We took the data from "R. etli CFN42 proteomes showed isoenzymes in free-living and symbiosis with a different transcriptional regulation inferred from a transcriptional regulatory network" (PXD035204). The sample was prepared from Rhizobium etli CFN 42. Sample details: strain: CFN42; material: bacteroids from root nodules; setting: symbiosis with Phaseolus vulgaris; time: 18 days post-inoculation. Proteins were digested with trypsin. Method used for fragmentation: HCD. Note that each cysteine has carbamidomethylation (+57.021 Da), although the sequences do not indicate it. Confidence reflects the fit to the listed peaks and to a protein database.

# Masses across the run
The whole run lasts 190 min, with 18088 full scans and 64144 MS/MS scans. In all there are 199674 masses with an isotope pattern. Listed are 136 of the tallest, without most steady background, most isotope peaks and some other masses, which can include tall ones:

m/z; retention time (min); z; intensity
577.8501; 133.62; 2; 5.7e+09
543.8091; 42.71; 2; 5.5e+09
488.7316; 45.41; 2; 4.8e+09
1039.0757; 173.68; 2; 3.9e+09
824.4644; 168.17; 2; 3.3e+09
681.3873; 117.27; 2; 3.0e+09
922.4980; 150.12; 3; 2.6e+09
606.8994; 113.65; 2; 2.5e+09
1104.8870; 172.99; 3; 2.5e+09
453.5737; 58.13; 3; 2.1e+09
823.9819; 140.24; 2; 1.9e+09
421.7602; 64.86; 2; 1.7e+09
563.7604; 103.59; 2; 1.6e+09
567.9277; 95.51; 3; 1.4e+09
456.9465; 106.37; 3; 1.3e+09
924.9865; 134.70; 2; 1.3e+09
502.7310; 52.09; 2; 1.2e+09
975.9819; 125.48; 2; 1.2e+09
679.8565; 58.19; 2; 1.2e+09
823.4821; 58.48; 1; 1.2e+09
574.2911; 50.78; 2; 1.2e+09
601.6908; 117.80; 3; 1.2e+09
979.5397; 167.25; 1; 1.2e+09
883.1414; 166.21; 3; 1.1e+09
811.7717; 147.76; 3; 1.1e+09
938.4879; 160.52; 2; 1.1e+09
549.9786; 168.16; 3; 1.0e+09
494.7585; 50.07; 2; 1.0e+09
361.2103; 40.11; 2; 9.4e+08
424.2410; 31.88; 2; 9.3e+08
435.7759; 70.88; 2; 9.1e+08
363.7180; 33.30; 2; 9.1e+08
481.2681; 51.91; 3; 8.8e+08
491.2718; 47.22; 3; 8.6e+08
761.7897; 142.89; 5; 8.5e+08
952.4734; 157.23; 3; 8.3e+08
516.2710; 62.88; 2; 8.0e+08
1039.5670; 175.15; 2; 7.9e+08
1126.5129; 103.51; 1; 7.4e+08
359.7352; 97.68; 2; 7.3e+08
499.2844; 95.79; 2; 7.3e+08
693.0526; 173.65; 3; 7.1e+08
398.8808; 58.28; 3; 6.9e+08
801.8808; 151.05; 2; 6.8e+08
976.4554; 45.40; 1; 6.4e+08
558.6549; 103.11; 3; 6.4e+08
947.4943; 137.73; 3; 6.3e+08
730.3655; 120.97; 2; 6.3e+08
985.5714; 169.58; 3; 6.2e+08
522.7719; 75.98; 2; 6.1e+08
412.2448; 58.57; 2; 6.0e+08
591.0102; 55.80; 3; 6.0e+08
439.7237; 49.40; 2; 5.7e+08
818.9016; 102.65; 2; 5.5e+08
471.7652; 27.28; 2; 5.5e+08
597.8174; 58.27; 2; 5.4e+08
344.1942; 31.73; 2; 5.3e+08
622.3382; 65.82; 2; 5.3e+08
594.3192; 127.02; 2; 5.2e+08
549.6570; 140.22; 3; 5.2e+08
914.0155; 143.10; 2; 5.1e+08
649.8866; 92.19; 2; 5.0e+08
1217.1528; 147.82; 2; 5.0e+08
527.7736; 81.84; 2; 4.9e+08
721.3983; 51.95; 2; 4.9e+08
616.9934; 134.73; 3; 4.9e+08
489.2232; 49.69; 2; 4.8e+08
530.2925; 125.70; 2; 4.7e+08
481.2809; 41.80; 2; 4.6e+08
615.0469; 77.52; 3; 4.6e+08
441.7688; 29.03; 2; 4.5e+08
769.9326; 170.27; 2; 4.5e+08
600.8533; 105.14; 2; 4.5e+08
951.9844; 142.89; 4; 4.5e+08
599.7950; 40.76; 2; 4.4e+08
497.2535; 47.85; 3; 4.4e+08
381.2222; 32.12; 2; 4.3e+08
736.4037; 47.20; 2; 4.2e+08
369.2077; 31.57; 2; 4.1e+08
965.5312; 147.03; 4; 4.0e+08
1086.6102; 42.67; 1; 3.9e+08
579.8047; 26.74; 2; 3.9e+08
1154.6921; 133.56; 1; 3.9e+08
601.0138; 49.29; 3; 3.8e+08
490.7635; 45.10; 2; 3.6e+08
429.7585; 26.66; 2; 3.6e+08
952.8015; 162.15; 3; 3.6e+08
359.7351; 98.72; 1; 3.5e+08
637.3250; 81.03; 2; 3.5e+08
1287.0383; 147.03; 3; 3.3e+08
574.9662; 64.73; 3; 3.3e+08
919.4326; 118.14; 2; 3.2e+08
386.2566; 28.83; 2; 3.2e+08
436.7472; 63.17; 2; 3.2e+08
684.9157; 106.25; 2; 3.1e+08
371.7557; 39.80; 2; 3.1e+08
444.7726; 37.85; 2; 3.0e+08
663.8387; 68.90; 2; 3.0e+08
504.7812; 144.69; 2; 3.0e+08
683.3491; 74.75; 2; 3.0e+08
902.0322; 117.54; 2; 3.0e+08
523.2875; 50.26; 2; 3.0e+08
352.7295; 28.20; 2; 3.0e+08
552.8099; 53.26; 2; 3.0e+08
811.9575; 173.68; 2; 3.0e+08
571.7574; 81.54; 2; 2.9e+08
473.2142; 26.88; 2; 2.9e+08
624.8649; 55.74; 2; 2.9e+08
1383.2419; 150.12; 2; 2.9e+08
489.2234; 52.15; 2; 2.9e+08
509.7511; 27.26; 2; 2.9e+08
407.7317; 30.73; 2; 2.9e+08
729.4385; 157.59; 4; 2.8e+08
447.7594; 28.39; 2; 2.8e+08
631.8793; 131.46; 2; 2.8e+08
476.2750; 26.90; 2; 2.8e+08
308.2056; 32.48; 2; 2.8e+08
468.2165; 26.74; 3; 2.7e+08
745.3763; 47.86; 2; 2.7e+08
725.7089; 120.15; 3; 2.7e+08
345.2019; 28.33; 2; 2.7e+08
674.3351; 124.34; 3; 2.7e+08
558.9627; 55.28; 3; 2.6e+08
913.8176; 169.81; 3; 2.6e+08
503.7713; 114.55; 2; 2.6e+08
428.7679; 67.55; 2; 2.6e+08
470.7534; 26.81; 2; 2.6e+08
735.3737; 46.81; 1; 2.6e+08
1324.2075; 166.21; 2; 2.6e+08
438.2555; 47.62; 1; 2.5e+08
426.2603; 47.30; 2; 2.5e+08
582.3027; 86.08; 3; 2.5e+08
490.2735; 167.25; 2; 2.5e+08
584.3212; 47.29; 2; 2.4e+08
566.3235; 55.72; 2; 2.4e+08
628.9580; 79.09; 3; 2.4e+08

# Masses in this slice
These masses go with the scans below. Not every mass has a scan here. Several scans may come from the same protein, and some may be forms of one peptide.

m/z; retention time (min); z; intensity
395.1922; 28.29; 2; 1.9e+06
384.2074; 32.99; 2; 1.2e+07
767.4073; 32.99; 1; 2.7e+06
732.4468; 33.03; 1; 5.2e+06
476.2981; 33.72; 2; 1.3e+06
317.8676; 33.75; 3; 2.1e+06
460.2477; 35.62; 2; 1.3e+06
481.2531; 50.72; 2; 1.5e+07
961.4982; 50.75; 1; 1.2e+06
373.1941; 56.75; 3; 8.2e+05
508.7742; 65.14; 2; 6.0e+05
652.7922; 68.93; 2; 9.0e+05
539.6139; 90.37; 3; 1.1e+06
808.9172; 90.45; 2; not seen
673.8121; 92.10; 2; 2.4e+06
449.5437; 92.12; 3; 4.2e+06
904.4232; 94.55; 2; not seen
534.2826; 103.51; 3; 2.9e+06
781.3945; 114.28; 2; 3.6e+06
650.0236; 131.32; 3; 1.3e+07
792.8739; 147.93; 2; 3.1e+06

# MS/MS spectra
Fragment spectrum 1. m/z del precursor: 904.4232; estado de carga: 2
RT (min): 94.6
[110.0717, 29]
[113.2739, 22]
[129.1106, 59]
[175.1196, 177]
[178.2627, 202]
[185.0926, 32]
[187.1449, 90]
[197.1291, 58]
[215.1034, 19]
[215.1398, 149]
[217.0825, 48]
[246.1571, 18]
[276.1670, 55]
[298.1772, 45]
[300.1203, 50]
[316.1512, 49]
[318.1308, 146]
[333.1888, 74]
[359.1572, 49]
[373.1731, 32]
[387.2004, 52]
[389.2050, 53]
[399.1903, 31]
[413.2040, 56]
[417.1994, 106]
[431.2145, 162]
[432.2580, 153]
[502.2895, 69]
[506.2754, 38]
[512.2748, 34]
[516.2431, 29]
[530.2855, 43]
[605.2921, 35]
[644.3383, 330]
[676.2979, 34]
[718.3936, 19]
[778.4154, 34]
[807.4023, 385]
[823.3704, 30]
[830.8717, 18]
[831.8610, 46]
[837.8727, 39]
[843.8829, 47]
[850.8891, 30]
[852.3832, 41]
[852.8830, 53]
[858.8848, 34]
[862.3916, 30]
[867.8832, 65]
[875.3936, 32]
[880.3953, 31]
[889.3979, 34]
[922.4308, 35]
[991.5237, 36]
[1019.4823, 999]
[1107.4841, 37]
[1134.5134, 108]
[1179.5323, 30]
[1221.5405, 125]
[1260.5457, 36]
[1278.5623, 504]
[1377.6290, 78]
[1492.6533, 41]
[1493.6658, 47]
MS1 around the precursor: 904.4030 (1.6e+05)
Identified fragments: y1 175.1196, y2 246.1571, y3 333.1888, y4 432.2580, y6 644.3383, y7 807.4023, y8 922.4308, y9 1019.4823, y10 1134.5134, y11 1221.5405, y12 1278.5623, y13 1377.6290, y14 1492.6533, b2 215.1398, b4 431.2145, b5 530.2855, y12-H2O 1260.5457, b2-H2O 197.1291, b3-H2O 298.1772, b4-H2O 413.2040, b5-H2O 512.2748, a2 187.1449, a5 502.2895, internal DV 215.1034, internal TD 217.0825, internal SDP 300.1203, internal TDV 316.1512, internal TTD 318.1308, internal DVGS 359.1572, internal TDVG 373.1731, internal PDVS 399.1903, internal TTDV 417.1994, y14 M+1 1493.6658
Putative peptide: ITTDVGSDPDYPDVSAR
Reliability: near certain

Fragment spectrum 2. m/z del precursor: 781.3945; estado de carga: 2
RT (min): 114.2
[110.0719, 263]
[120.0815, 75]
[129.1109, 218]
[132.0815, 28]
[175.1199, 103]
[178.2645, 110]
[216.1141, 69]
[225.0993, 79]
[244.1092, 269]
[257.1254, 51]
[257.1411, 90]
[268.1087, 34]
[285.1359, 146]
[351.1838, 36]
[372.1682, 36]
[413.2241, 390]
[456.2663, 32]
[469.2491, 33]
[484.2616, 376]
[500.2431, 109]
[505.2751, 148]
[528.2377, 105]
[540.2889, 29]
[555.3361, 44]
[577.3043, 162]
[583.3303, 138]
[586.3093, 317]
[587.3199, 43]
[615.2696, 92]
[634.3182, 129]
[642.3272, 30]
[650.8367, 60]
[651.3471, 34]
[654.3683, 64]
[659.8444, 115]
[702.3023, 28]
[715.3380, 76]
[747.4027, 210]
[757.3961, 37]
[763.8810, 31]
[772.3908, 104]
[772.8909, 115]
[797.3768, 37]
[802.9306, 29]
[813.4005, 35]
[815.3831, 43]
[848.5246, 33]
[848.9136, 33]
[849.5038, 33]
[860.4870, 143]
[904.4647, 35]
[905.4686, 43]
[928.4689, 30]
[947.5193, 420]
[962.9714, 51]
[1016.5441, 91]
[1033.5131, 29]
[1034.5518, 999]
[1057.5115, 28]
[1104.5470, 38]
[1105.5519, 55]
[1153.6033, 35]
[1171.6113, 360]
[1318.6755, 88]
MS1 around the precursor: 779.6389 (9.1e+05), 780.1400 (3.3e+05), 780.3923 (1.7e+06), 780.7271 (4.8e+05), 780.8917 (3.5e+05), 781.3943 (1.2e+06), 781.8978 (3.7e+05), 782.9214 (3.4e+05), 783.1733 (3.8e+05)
Identified fragments: y1 175.1199, y5 505.2751, y6 634.3182, y7 747.4027, y8 860.4870, y9 947.5193, y10 1034.5518, y11 1171.6113, y11(2+) 586.3093, y12 1318.6755, y12(2+) 659.8444, b2 244.1092, b4 528.2377, b5 615.2696, b6 702.3023, b7 815.3831, b8 928.4689, b9 1057.5115, y10-H2O 1016.5441, y11-H2O 1153.6033, y11-H2O(2+) 577.3043, y12-H2O(2+) 650.8367, b7-H2O 797.3768, a2 216.1141, a4 500.2431, precursor-H2O(2+) 772.3908, internal HS 225.0993, internal FH-CO 257.1411, internal FH 285.1359, internal FHS 372.1682, immonium H 110.0719, immonium F 120.0815, precursor-H2O(2+) M+1 772.8909
Putative peptide: GWFHSSLLESAATR
Reliability: near certain

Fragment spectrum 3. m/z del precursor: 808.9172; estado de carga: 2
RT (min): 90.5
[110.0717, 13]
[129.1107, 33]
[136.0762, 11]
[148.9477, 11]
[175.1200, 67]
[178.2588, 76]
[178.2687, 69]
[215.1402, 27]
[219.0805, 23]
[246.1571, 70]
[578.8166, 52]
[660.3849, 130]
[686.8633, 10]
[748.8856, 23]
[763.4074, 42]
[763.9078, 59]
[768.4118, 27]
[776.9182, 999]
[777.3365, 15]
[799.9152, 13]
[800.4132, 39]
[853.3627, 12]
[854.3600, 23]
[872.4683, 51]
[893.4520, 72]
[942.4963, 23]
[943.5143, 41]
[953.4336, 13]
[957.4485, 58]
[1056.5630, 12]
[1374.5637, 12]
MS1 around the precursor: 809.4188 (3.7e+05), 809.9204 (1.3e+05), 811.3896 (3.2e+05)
Identified fragments: y1 175.1200, y5 660.3849, y7 872.4683, y9(2+) 578.8166, b2 219.0805, b8 957.4485, b8-CH4SO 893.4520, precursor-CH4SO(2+) 776.9182, precursor-H2O(2+) 799.9152
Putative peptide: AM[Oxidation]IEQRPDWVLSR
Reliability: very likely

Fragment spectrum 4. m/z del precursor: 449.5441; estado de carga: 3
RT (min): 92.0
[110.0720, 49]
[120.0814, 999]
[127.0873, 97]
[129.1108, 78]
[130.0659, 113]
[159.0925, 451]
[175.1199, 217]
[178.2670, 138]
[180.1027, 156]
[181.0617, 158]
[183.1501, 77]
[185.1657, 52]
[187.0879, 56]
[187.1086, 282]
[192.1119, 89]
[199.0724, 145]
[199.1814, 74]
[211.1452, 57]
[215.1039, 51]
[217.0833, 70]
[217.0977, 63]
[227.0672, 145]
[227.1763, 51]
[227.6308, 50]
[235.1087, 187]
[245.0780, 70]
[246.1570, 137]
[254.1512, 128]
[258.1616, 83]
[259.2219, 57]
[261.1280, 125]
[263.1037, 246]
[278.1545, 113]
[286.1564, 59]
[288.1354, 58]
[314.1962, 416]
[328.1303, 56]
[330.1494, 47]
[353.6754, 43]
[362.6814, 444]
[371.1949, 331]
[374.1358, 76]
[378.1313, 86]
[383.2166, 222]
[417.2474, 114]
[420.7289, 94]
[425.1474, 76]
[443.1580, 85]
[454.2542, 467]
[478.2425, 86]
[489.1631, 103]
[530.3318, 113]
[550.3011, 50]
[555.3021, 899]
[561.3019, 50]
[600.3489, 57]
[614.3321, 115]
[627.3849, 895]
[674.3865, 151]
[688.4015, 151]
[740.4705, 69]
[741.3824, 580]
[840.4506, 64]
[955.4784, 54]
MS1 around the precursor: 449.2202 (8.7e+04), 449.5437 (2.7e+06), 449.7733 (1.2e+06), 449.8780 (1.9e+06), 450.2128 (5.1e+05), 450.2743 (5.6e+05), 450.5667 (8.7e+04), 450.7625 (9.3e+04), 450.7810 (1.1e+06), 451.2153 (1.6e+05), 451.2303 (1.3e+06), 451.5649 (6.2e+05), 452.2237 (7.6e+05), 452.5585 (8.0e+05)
Identified fragments: y1 175.1199, y2 246.1570, y3 383.2166, y3(2+) 192.1119, y4 454.2542, y4(2+) 227.6308, y5 555.3021, y5(2+) 278.1545, y6 741.3824, y6(2+) 371.1949, y7 840.4506, y7(2+) 420.7289, y8 955.4784, y8(2+) 478.2425, b2 245.0780, y6-NH3(2+) 362.6814, b2-H2O 227.0672, b3-H2O 374.1358, b4-H2O 489.1631, a2 217.0833, internal DV-CO 187.1086, internal DV 215.1039, internal DF-CO 235.1087, internal VW-CO 258.1616, internal DF 263.1037, internal VW 286.1564, internal WT 288.1354, internal DFD 378.1313, immonium H 110.0720, immonium F 120.0814, immonium W 159.0925
Putative peptide: EDFDVWTAHAR
Reliability: near certain

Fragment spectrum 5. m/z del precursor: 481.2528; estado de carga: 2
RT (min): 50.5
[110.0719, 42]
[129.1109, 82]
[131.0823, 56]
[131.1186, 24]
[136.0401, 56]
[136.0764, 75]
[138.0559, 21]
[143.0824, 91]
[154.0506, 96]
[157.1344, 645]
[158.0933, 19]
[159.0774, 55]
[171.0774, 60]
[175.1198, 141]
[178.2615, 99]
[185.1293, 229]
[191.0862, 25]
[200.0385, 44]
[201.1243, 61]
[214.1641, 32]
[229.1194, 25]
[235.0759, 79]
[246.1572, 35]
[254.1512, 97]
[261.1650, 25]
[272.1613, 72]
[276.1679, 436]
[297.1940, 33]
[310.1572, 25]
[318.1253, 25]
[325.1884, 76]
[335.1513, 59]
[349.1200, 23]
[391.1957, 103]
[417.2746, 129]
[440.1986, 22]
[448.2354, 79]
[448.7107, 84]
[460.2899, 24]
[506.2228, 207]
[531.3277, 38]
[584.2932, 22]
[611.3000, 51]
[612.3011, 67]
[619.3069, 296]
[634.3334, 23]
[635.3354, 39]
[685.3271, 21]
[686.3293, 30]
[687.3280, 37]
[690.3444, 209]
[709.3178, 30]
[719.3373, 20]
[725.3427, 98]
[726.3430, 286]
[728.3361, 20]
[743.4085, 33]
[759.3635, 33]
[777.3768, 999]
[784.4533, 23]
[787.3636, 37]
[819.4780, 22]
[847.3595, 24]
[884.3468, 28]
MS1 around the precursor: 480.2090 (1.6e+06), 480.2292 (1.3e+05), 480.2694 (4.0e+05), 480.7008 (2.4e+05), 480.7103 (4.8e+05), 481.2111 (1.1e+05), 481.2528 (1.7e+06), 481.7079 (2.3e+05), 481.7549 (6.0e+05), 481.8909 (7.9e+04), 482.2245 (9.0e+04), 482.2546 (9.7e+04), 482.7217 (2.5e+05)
Identified fragments: y1 175.1198, y2 276.1679, y3 391.1957, y4 506.2228, y5 619.3069, y5(2+) 310.1572, y6 690.3444, y7 777.3768, b2 185.1293, b3 272.1613, y1-NH3 158.0933, y7-H2O 759.3635, b3-H2O 254.1512, b4-H2O 325.1884, a2 157.1344, internal SA-CO 131.0823, internal SA 159.0774, internal LS 201.1243, internal ID 229.1194
Putative peptide: ALSAIDDTR
Reliability: near certain

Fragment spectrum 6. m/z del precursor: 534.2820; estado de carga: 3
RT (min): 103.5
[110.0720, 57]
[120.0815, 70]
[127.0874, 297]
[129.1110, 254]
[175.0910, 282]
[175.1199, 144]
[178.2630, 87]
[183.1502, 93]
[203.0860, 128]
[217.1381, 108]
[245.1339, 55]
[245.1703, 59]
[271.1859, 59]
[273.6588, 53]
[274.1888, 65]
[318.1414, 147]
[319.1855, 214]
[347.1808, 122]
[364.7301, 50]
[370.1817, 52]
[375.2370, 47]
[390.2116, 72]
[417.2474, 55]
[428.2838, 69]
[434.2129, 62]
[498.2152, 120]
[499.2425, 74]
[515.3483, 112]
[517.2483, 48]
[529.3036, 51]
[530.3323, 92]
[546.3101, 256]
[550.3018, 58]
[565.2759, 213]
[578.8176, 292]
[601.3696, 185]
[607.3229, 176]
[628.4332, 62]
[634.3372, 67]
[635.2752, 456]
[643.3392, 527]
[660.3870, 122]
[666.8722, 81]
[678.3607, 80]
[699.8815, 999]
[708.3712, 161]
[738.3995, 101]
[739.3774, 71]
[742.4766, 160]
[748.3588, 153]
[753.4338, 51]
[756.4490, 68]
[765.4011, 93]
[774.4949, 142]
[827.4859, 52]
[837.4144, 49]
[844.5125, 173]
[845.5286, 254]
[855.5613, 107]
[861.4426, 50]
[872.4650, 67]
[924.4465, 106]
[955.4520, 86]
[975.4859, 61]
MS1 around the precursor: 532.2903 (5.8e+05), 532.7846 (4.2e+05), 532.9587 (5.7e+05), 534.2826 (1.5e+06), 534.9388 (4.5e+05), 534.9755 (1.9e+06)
Against scan 3, this peptide measures about 16.00 Da lighter. Recurring here: scan 3's y1, y5, y7 and y9(2+). Shifted by that mass: scan 3's b2 to 203.0860.
Identified fragments: y1 175.1199, y3 375.2370, y5 660.3870, y7 872.4650, y9(2+) 578.8176, y10(2+) 643.3392, y11(2+) 699.8815, y12(2+) 765.4011, b2 203.0860, y10-H2O(2+) 634.3372, a2 175.0910
Putative peptide: AMIEQRPDWVLSR
Reliability: near certain
Likely interfering peptide: GHIADAISETGFEVR (3+), giving y2 274.1888, y4 550.3018, b6 565.2759, y5 607.3229, b7 678.3607, y6 708.3712, y7 837.4144, y8 924.4465

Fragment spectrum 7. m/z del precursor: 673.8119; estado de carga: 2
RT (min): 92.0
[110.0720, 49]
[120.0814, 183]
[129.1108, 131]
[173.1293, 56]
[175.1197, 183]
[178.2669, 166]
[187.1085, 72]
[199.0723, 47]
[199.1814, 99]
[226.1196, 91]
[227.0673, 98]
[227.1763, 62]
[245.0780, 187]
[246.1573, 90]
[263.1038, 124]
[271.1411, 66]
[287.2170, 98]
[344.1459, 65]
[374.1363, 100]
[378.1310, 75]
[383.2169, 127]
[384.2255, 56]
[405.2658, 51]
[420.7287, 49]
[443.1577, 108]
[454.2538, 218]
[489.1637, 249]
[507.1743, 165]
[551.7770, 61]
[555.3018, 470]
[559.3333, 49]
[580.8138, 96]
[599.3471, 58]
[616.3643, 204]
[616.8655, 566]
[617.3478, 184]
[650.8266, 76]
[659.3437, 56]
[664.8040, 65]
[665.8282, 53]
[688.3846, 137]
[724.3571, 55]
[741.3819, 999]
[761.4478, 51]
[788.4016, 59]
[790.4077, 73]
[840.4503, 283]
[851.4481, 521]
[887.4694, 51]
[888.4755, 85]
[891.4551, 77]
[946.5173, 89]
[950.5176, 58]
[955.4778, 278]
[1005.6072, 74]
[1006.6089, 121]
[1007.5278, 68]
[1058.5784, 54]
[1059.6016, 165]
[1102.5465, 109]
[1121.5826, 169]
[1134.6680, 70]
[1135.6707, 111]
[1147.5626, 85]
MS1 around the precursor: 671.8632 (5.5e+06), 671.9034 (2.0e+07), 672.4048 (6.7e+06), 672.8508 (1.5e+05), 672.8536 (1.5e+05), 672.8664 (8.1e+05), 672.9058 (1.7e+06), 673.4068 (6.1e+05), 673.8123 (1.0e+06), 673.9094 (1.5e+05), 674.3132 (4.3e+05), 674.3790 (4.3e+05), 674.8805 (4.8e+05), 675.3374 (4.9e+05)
Same neutral mass as scan 4, in a different charge state and at about the same time. Recurring here: scan 4's y2, y3, y4, y5, y6, y7, y7(2+) and y8.
Identified fragments: y1 175.1197, y2 246.1573, y3 383.2169, y4 454.2538, y5 555.3018, y6 741.3819, y7 840.4503, y7(2+) 420.7287, y8 955.4778, y9 1102.5465, y9(2+) 551.7770, b2 245.0780, b4 507.1743, y6-NH3 724.3571, b2-H2O 227.0673, b3-H2O 374.1363, b4-H2O 489.1637, precursor-H2O(2+) 664.8040, internal DF 263.1038, internal DFD 378.1310, immonium H 110.0720, immonium F 120.0814
Putative peptide: EDFDVWTAHAR
Reliability: near certain

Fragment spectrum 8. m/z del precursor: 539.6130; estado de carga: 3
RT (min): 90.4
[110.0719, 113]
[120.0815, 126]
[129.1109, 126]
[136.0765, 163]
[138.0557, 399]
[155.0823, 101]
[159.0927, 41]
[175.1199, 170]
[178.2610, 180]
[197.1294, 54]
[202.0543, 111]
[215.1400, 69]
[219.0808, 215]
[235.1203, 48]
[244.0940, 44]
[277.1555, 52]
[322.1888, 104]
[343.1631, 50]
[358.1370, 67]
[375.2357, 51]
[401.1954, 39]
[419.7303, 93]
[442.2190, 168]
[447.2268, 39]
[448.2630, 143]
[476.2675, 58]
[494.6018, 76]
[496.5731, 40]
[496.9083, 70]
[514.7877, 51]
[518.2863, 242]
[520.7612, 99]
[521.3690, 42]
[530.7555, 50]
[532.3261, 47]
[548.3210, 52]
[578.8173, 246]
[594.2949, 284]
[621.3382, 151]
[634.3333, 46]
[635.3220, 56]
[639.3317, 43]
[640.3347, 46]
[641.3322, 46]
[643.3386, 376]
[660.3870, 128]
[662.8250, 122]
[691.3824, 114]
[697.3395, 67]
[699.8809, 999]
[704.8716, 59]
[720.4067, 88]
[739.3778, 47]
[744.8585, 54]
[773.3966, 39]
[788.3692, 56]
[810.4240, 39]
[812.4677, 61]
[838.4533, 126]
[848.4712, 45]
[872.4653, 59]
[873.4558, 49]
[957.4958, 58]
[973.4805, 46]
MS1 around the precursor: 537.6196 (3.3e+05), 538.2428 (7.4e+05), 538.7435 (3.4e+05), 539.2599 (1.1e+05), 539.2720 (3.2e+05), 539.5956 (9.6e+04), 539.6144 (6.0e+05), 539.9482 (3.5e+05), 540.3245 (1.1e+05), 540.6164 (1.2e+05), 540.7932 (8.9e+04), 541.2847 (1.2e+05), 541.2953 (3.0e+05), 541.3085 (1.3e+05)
The same neutral mass as scan 3, in a different charge state and at about the same time. Shared peaks include scan 3's b2, y1, y5, y7 and y9(2+).
Identified fragments: y1 175.1199, y3 375.2357, y5 660.3870, y7 872.4653, y8(2+) 514.7877, y9(2+) 578.8173, y10(2+) 643.3386, y11(2+) 699.8809, y12(2+) 773.3966, b2 219.0808, y10-H2O(2+) 634.3333, b2-CH4SO 155.0823, immonium W 159.0927
Putative peptide: AM[Oxidation]IEQRPDWVLSR
Reliability: near certain
Likely interfering peptide: NDQVALDFR (2+), giving y2 322.1888, b3 358.1370, y5 621.3382, b6 641.3322, y6 720.4067, y7 848.4712

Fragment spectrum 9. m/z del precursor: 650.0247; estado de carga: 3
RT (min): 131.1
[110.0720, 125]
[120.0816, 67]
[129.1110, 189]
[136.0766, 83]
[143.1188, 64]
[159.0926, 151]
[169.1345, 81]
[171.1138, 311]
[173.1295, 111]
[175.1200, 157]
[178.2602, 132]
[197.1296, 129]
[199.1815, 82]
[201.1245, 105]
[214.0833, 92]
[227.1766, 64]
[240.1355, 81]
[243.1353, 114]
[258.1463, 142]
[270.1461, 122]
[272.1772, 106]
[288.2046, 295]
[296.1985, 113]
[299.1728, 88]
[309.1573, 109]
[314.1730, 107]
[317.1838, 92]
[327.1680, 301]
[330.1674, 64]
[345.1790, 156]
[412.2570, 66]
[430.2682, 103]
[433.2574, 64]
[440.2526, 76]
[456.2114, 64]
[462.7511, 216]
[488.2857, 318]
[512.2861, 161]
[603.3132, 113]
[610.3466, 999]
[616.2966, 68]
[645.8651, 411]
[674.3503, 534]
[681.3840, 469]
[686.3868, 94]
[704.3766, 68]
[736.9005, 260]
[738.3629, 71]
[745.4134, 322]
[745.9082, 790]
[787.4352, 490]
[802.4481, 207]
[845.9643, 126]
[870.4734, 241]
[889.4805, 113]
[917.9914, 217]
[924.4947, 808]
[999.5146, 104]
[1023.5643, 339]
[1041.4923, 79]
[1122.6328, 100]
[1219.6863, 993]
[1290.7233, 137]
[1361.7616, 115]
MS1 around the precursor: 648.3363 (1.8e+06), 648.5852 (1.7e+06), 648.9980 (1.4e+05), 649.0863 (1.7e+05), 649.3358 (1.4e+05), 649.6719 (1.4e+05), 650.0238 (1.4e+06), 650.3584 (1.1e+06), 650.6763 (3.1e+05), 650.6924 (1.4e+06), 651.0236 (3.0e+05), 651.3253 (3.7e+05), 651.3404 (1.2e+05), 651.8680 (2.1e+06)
Identified fragments: y1 175.1200, y2 288.2046, y4 488.2857, y5 603.3132, y6 674.3503, y7 787.4352, y8 924.4947, y8(2+) 462.7511, y9 1023.5643, y9(2+) 512.2861, y10 1122.6328, y11 1219.6863, y11(2+) 610.3466, y12 1290.7233, y12(2+) 645.8651, y13 1361.7616, y13(2+) 681.3840, y14(2+) 745.9082, y15(2+) 802.4481, y16(2+) 845.9643, y17(2+) 889.4805, y18(2+) 917.9914, b2 171.1138, b3 258.1463, b4 345.1790, y14-H2O(2+) 736.9005, b3-H2O 240.1355, b4-H2O 327.1680, b5-H2O 440.2526, a2 143.1188, a4 317.1838, internal PV-CO 169.1345, internal SL-CO 173.1295, internal PV 197.1296, internal SL 201.1245, internal LE 243.1353, internal PVV 296.1985, internal LEA 314.1730, internal SLE 330.1674, internal PVVH 433.2574, immonium H 110.0720
Putative peptide: IGSSLEAAPVVHIADAELR
Reliability: near certain

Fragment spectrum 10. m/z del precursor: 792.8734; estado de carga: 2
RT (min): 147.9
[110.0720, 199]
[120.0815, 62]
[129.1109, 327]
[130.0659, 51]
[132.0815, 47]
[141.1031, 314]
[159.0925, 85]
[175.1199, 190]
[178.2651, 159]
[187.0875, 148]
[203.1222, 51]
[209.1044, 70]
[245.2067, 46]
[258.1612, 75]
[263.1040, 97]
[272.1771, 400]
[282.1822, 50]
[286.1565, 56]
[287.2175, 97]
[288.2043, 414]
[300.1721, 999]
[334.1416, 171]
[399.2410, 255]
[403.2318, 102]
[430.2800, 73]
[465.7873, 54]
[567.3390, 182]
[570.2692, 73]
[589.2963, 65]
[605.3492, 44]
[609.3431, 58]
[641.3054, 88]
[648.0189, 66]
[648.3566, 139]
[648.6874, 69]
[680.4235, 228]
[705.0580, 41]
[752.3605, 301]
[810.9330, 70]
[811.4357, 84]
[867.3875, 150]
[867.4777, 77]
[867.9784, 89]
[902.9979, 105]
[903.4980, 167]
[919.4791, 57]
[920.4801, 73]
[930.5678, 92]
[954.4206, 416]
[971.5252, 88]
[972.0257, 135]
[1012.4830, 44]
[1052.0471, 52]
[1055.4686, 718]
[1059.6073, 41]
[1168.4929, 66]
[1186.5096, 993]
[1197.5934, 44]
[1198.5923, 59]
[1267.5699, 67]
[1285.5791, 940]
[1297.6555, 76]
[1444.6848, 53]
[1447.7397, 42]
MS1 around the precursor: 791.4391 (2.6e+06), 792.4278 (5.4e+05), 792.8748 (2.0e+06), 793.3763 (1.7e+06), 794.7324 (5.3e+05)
Identified fragments: y1 175.1199, y2 288.2043, y3 403.2318, y5 589.2963, y6 752.3605, y7 867.3875, y8 954.4206, y9 1055.4686, y10 1186.5096, y11 1285.5791, b2 300.1721, b3 399.2410, y10-H2O 1168.4929, y11-H2O 1267.5699, a2 272.1771, internal WV-CO 258.1612, internal WV 286.1565, immonium W 159.0925
Putative peptide: LWVMTSDYADDLR
Reliability: near certain

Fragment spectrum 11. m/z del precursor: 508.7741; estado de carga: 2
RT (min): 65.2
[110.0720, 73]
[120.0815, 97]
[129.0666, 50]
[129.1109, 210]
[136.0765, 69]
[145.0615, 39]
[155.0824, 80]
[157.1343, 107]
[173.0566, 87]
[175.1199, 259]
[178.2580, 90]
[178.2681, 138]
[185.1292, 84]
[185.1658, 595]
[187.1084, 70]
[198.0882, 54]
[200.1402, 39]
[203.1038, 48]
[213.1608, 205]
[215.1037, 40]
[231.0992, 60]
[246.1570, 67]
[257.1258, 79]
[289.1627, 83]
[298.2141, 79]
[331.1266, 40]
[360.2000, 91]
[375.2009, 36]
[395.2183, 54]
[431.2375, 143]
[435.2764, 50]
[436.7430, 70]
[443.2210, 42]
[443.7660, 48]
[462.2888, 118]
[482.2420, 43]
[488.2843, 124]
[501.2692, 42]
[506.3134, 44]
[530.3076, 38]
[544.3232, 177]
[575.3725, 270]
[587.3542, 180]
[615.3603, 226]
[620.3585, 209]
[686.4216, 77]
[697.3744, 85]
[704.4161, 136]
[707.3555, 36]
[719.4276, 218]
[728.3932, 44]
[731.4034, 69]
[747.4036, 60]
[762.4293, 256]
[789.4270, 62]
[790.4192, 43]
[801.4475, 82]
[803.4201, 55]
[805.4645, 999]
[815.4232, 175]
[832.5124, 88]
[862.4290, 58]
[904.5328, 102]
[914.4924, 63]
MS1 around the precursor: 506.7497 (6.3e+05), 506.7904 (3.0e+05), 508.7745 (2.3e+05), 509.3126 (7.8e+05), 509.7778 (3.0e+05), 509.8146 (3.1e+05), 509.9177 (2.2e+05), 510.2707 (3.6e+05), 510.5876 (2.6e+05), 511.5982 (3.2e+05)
Identified fragments: y1 175.1199, y2 246.1570, y3 375.2009, y4 488.2843, y5 587.3542, y6 686.4216, y7 801.4475, y8(2+) 436.7430, b2 145.0615, b4 331.1266, b3-H2O 198.0882
Putative peptide: GSADVVLEAR
Reliability: very likely

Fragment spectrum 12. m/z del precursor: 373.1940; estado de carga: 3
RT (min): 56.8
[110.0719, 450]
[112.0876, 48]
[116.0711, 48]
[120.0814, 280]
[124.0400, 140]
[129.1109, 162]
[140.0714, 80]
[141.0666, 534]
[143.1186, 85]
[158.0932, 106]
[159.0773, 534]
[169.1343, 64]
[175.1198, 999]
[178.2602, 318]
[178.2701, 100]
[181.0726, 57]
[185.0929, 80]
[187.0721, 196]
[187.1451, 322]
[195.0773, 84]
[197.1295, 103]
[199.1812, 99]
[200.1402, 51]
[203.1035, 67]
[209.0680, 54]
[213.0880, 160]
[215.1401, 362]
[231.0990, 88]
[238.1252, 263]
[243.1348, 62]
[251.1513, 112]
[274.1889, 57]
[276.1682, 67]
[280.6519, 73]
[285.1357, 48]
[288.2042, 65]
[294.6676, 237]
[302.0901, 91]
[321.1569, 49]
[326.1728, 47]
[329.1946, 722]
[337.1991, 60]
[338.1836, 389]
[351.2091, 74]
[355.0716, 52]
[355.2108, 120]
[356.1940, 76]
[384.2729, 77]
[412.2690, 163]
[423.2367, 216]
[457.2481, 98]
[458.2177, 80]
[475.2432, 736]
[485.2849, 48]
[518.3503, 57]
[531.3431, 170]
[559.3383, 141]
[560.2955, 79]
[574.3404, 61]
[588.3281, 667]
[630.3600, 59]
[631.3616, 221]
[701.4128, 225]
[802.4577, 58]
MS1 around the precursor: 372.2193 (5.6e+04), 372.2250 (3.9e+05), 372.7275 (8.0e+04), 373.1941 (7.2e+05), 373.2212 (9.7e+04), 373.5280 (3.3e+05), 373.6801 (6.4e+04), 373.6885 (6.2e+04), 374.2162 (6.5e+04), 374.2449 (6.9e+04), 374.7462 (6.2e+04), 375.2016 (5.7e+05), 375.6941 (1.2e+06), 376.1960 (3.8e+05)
Identified fragments: y1 175.1198, y2 338.1836, y3 475.2432, y3(2+) 238.1252, y4 588.3281, y4(2+) 294.6676, y5 701.4128, y5(2+) 351.2091, y6 802.4577, b2 187.0721, y1-NH3 158.0932, y2-NH3 321.1569, y3-NH3 458.2177, y7-H2O(2+) 457.2481, a2 159.0773, internal TI-CO 187.1451, internal TI-H2O 197.1295, internal ET-CO 203.1035, internal ET-H2O 213.0880, internal TI 215.1401, internal ET 231.0990, internal LH 251.1513, immonium H 110.0719, immonium R-NH3 112.0876
Putative peptide: GEETILHYR
Reliability: near certain

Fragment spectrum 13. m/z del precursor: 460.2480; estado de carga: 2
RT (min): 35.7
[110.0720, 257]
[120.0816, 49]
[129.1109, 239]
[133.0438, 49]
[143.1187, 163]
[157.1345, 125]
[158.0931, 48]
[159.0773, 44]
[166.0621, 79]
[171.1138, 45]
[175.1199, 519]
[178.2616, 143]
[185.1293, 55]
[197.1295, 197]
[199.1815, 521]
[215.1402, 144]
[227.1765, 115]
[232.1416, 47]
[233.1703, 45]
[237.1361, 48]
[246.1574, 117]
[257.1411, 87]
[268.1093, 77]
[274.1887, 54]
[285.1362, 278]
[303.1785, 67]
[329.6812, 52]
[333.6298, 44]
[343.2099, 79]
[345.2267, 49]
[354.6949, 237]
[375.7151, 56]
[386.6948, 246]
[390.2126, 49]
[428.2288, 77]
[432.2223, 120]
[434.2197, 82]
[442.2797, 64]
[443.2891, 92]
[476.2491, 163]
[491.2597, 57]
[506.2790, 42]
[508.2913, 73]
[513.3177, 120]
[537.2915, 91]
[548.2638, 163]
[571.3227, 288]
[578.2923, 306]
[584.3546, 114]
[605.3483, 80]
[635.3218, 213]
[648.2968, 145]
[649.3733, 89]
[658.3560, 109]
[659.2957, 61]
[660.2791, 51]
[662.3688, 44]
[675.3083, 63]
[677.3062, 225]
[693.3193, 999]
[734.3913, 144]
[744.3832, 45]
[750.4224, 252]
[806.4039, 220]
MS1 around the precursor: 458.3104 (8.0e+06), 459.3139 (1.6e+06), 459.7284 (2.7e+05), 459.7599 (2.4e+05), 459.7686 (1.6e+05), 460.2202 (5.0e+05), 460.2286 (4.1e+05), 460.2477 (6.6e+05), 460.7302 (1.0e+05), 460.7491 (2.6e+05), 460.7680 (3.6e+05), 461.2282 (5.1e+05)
Identified fragments: y1 175.1199, y2 303.1785, y3 390.2126, y4 491.2597, y5 578.2923, y6 693.3193, y7 806.4039, b2 227.1765, y1-NH3 158.0931, y6-H2O 675.3083, a2 199.1815
Putative peptide: LLDSTSQR
Reliability: near certain

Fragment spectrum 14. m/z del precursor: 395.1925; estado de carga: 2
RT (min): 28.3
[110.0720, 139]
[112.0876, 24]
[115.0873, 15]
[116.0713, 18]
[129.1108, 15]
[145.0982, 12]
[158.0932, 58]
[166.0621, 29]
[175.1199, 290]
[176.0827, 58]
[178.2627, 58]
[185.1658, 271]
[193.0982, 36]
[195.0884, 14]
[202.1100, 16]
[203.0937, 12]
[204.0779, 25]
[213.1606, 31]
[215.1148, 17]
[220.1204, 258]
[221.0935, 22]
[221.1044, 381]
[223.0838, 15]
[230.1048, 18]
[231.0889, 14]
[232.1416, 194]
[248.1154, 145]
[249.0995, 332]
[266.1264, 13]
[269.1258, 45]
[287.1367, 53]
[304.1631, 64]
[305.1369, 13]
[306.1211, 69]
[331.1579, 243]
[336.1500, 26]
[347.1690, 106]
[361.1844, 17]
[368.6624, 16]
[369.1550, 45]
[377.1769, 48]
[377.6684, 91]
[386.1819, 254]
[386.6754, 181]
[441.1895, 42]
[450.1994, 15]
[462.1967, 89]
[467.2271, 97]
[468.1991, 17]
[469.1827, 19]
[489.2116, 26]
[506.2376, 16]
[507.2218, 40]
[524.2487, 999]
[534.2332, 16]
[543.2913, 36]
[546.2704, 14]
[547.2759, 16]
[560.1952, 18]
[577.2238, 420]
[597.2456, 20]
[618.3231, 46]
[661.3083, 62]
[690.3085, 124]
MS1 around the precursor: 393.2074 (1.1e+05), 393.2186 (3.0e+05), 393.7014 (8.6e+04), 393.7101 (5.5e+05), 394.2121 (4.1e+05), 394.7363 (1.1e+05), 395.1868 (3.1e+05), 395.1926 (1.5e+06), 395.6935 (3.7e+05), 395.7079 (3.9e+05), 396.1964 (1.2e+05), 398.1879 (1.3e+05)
Identified fragments: y1 175.1199, y2 232.1416, y3 347.1690, y4 462.1967, y5 577.2238, y6 690.3085, b2 213.1606, y1-NH3 158.0932, y2-NH3 215.1148, y5-NH3 560.1952, a2 185.1658, precursor-NH3(2+) 386.6754, immonium R-NH3 112.0876
Putative peptide: VIDDN[Deamidated]GR
Reliability: very likely
Other contenders: VLDDN[Deamidated]GR [long shot]

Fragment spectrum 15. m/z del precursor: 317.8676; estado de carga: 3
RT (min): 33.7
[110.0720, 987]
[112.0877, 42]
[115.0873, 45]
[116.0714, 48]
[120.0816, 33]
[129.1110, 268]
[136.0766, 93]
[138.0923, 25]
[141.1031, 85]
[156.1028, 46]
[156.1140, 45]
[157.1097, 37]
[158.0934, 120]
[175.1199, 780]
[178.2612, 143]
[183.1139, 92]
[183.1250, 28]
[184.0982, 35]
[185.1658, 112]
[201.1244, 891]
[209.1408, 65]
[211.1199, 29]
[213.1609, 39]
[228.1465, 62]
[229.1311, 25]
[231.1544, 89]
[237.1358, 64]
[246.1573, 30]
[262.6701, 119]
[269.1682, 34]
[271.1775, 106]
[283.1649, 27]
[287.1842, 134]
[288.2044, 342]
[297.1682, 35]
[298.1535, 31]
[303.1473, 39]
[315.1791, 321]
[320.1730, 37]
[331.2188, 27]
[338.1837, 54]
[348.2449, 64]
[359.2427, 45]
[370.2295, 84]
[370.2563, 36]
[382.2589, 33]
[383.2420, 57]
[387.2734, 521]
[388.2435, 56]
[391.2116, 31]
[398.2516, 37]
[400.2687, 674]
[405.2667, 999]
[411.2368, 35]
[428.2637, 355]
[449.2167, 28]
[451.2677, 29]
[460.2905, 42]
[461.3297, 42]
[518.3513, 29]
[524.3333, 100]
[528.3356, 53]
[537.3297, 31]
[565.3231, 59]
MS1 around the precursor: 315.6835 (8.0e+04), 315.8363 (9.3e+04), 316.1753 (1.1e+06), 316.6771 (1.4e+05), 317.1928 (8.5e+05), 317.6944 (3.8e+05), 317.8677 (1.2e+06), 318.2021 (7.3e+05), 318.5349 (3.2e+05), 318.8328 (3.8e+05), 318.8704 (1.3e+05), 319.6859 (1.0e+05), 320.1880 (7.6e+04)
Identified fragments: y1 175.1199, y2 288.2044, y3 387.2734, y4 524.3333, y4(2+) 262.6701, y7(2+) 398.2516, b2 228.1465, b3 315.1791, b3(2+) 158.0934, b4 428.2637, b5 565.3231, b5(2+) 283.1649, y1-H2O 157.1097, y2-NH3 271.1775, b2-NH3 211.1199, b3-H2O 297.1682, b3-NH3 298.1535, b4-NH3 411.2368, a3 287.1842, a4 400.2687, a5 537.3297, internal SL-H2O 183.1139, internal VI-CO 185.1658, internal SL 201.1244, internal HV-CO 209.1408, internal VI 213.1609, internal HV 237.1358, internal SLH-H2O 320.1730, internal SLH 338.1837, immonium H 110.0720, immonium R-NH3 112.0877
Putative peptide: RASLHVIR
Reliability: near certain

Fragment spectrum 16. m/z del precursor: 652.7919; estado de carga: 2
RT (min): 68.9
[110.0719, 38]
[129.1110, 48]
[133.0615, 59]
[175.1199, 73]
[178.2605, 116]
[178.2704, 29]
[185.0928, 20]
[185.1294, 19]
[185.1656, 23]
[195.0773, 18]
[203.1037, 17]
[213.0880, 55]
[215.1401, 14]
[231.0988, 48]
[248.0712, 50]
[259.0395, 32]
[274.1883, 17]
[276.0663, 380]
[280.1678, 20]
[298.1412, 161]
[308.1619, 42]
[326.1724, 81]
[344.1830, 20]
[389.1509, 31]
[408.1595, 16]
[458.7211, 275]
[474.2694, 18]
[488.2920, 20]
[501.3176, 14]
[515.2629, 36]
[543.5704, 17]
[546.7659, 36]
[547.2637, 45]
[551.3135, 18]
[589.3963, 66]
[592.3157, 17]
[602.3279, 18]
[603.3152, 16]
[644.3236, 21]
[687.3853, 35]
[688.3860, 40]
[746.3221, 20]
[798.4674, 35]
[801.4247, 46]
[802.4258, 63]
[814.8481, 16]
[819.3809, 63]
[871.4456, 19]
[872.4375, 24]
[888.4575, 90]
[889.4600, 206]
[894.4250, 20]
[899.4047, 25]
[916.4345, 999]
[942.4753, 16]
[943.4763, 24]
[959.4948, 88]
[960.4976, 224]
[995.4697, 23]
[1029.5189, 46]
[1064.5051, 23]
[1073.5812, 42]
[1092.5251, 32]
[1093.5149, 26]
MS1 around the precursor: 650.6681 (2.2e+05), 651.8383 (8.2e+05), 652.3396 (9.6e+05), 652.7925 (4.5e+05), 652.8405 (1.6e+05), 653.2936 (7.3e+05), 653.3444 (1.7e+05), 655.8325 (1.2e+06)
Identified fragments: y1 175.1199, y4 474.2694, y5 602.3279, y7 819.3809, y8 916.4345, y8(2+) 458.7211, y9 1029.5189, y9(2+) 515.2629, b2 276.0663, b3 389.1509, y8-NH3 899.4047, a2 248.0712
Putative peptide: DCIPGCQGIER
Reliability: near certain
Likely interfering peptide: ETIASNGENLVR (2+), giving b2 231.0988, y2 274.1883, b3 344.1830, y4 501.3176, y6 687.3853, y7 801.4247, y8 888.4575, y9 959.4948

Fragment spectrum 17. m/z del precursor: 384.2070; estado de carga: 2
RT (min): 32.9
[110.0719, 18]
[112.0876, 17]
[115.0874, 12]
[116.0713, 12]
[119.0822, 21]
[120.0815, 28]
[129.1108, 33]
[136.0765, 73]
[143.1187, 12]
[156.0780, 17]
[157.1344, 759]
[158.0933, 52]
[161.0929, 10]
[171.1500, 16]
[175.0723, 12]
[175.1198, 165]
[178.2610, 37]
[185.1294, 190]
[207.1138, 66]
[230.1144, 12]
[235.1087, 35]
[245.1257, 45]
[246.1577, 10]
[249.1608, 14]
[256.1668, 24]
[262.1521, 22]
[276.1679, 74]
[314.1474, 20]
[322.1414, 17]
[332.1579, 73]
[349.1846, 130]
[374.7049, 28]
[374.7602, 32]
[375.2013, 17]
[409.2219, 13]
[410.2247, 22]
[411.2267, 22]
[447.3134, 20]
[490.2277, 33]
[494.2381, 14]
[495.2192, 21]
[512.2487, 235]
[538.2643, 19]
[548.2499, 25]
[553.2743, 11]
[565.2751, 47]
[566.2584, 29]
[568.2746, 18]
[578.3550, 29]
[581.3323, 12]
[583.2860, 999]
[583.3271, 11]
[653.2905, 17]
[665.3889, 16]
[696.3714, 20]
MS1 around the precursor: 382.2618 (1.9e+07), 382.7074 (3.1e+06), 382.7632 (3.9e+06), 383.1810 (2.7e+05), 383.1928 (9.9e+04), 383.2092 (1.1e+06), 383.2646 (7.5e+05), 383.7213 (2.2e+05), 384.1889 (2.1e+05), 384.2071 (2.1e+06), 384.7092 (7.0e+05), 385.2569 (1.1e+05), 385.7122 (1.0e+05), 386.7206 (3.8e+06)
Identified fragments: y1 175.1198, y2 262.1521, y3 349.1846, y4 512.2487, y5 583.2860, y6 696.3714, b2 185.1294, b3 256.1668, y1-NH3 158.0933, y2-NH3 245.1257, y3-NH3 332.1579, y4-H2O 494.2381, y4-NH3 495.2192, y5-H2O 565.2751, y5-NH3 566.2584, a2 157.1344, precursor-H2O(2+) 375.2013, internal SS 175.0723, internal AY-CO 207.1138, internal AY 235.1087, internal AYS 322.1414, immonium R-NH3 112.0876, immonium Y 136.0765
Putative peptide: AIAYSSR
Reliability: near certain

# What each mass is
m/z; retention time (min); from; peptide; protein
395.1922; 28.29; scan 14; VIDDN[Deamidated]GR; ileS
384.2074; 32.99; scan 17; AIAYSSR; ileS
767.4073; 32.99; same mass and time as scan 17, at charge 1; AIAYSSR; ileS
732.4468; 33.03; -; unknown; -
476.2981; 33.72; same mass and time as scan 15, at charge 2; RASLHVIR; ileS
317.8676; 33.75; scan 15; RASLHVIR; ileS
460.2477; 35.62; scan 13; LLDSTSQR; Hypothetical conserved protein (Q2KD68)
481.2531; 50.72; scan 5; ALSAIDDTR; ileS
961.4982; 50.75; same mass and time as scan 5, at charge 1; ALSAIDDTR; ileS
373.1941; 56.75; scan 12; GEETILHYR; Hypothetical conserved protein (Q2KD68)
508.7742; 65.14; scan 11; GSADVVLEAR; Hypothetical conserved protein (Q2KD68)
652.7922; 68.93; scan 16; DCIPGCQGIER; Hypothetical conserved protein (Q2KD68)
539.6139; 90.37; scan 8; AM[Oxidation]IEQRPDWVLSR; ileS
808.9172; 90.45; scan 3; AM[Oxidation]IEQRPDWVLSR; ileS
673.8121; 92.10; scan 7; EDFDVWTAHAR; ileS
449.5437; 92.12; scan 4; EDFDVWTAHAR; ileS
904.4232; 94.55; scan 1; ITTDVGSDPDYPDVSAR; ileS
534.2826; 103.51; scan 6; AMIEQRPDWVLSR; ileS
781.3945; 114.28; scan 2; GWFHSSLLESAATR; ileS
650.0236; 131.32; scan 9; IGSSLEAAPVVHIADAELR; ileS
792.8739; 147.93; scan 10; LWVMTSDYADDLR; ileS

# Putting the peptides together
- Scans 1, 2, 3, 4, 5, 6, 7, 8, 9, 10, 14, 15 and 17: 10 peptides of Isoleucine--tRNA ligase (ileS, Q2KBZ3). These scans cover residues 257-263, 361-371, 404-410, 474-482, 494-506, 608-621, 667-679, 784-791, 867-885 and 940-956 of its 968 residues.
- Scans 11, 12, 13 and 16: 4 peptides of Hypothetical conserved protein (RHE_CH00396, Q2KD68). These scans cover residues 28-38, 90-108 and 124-131 of its 151 residues.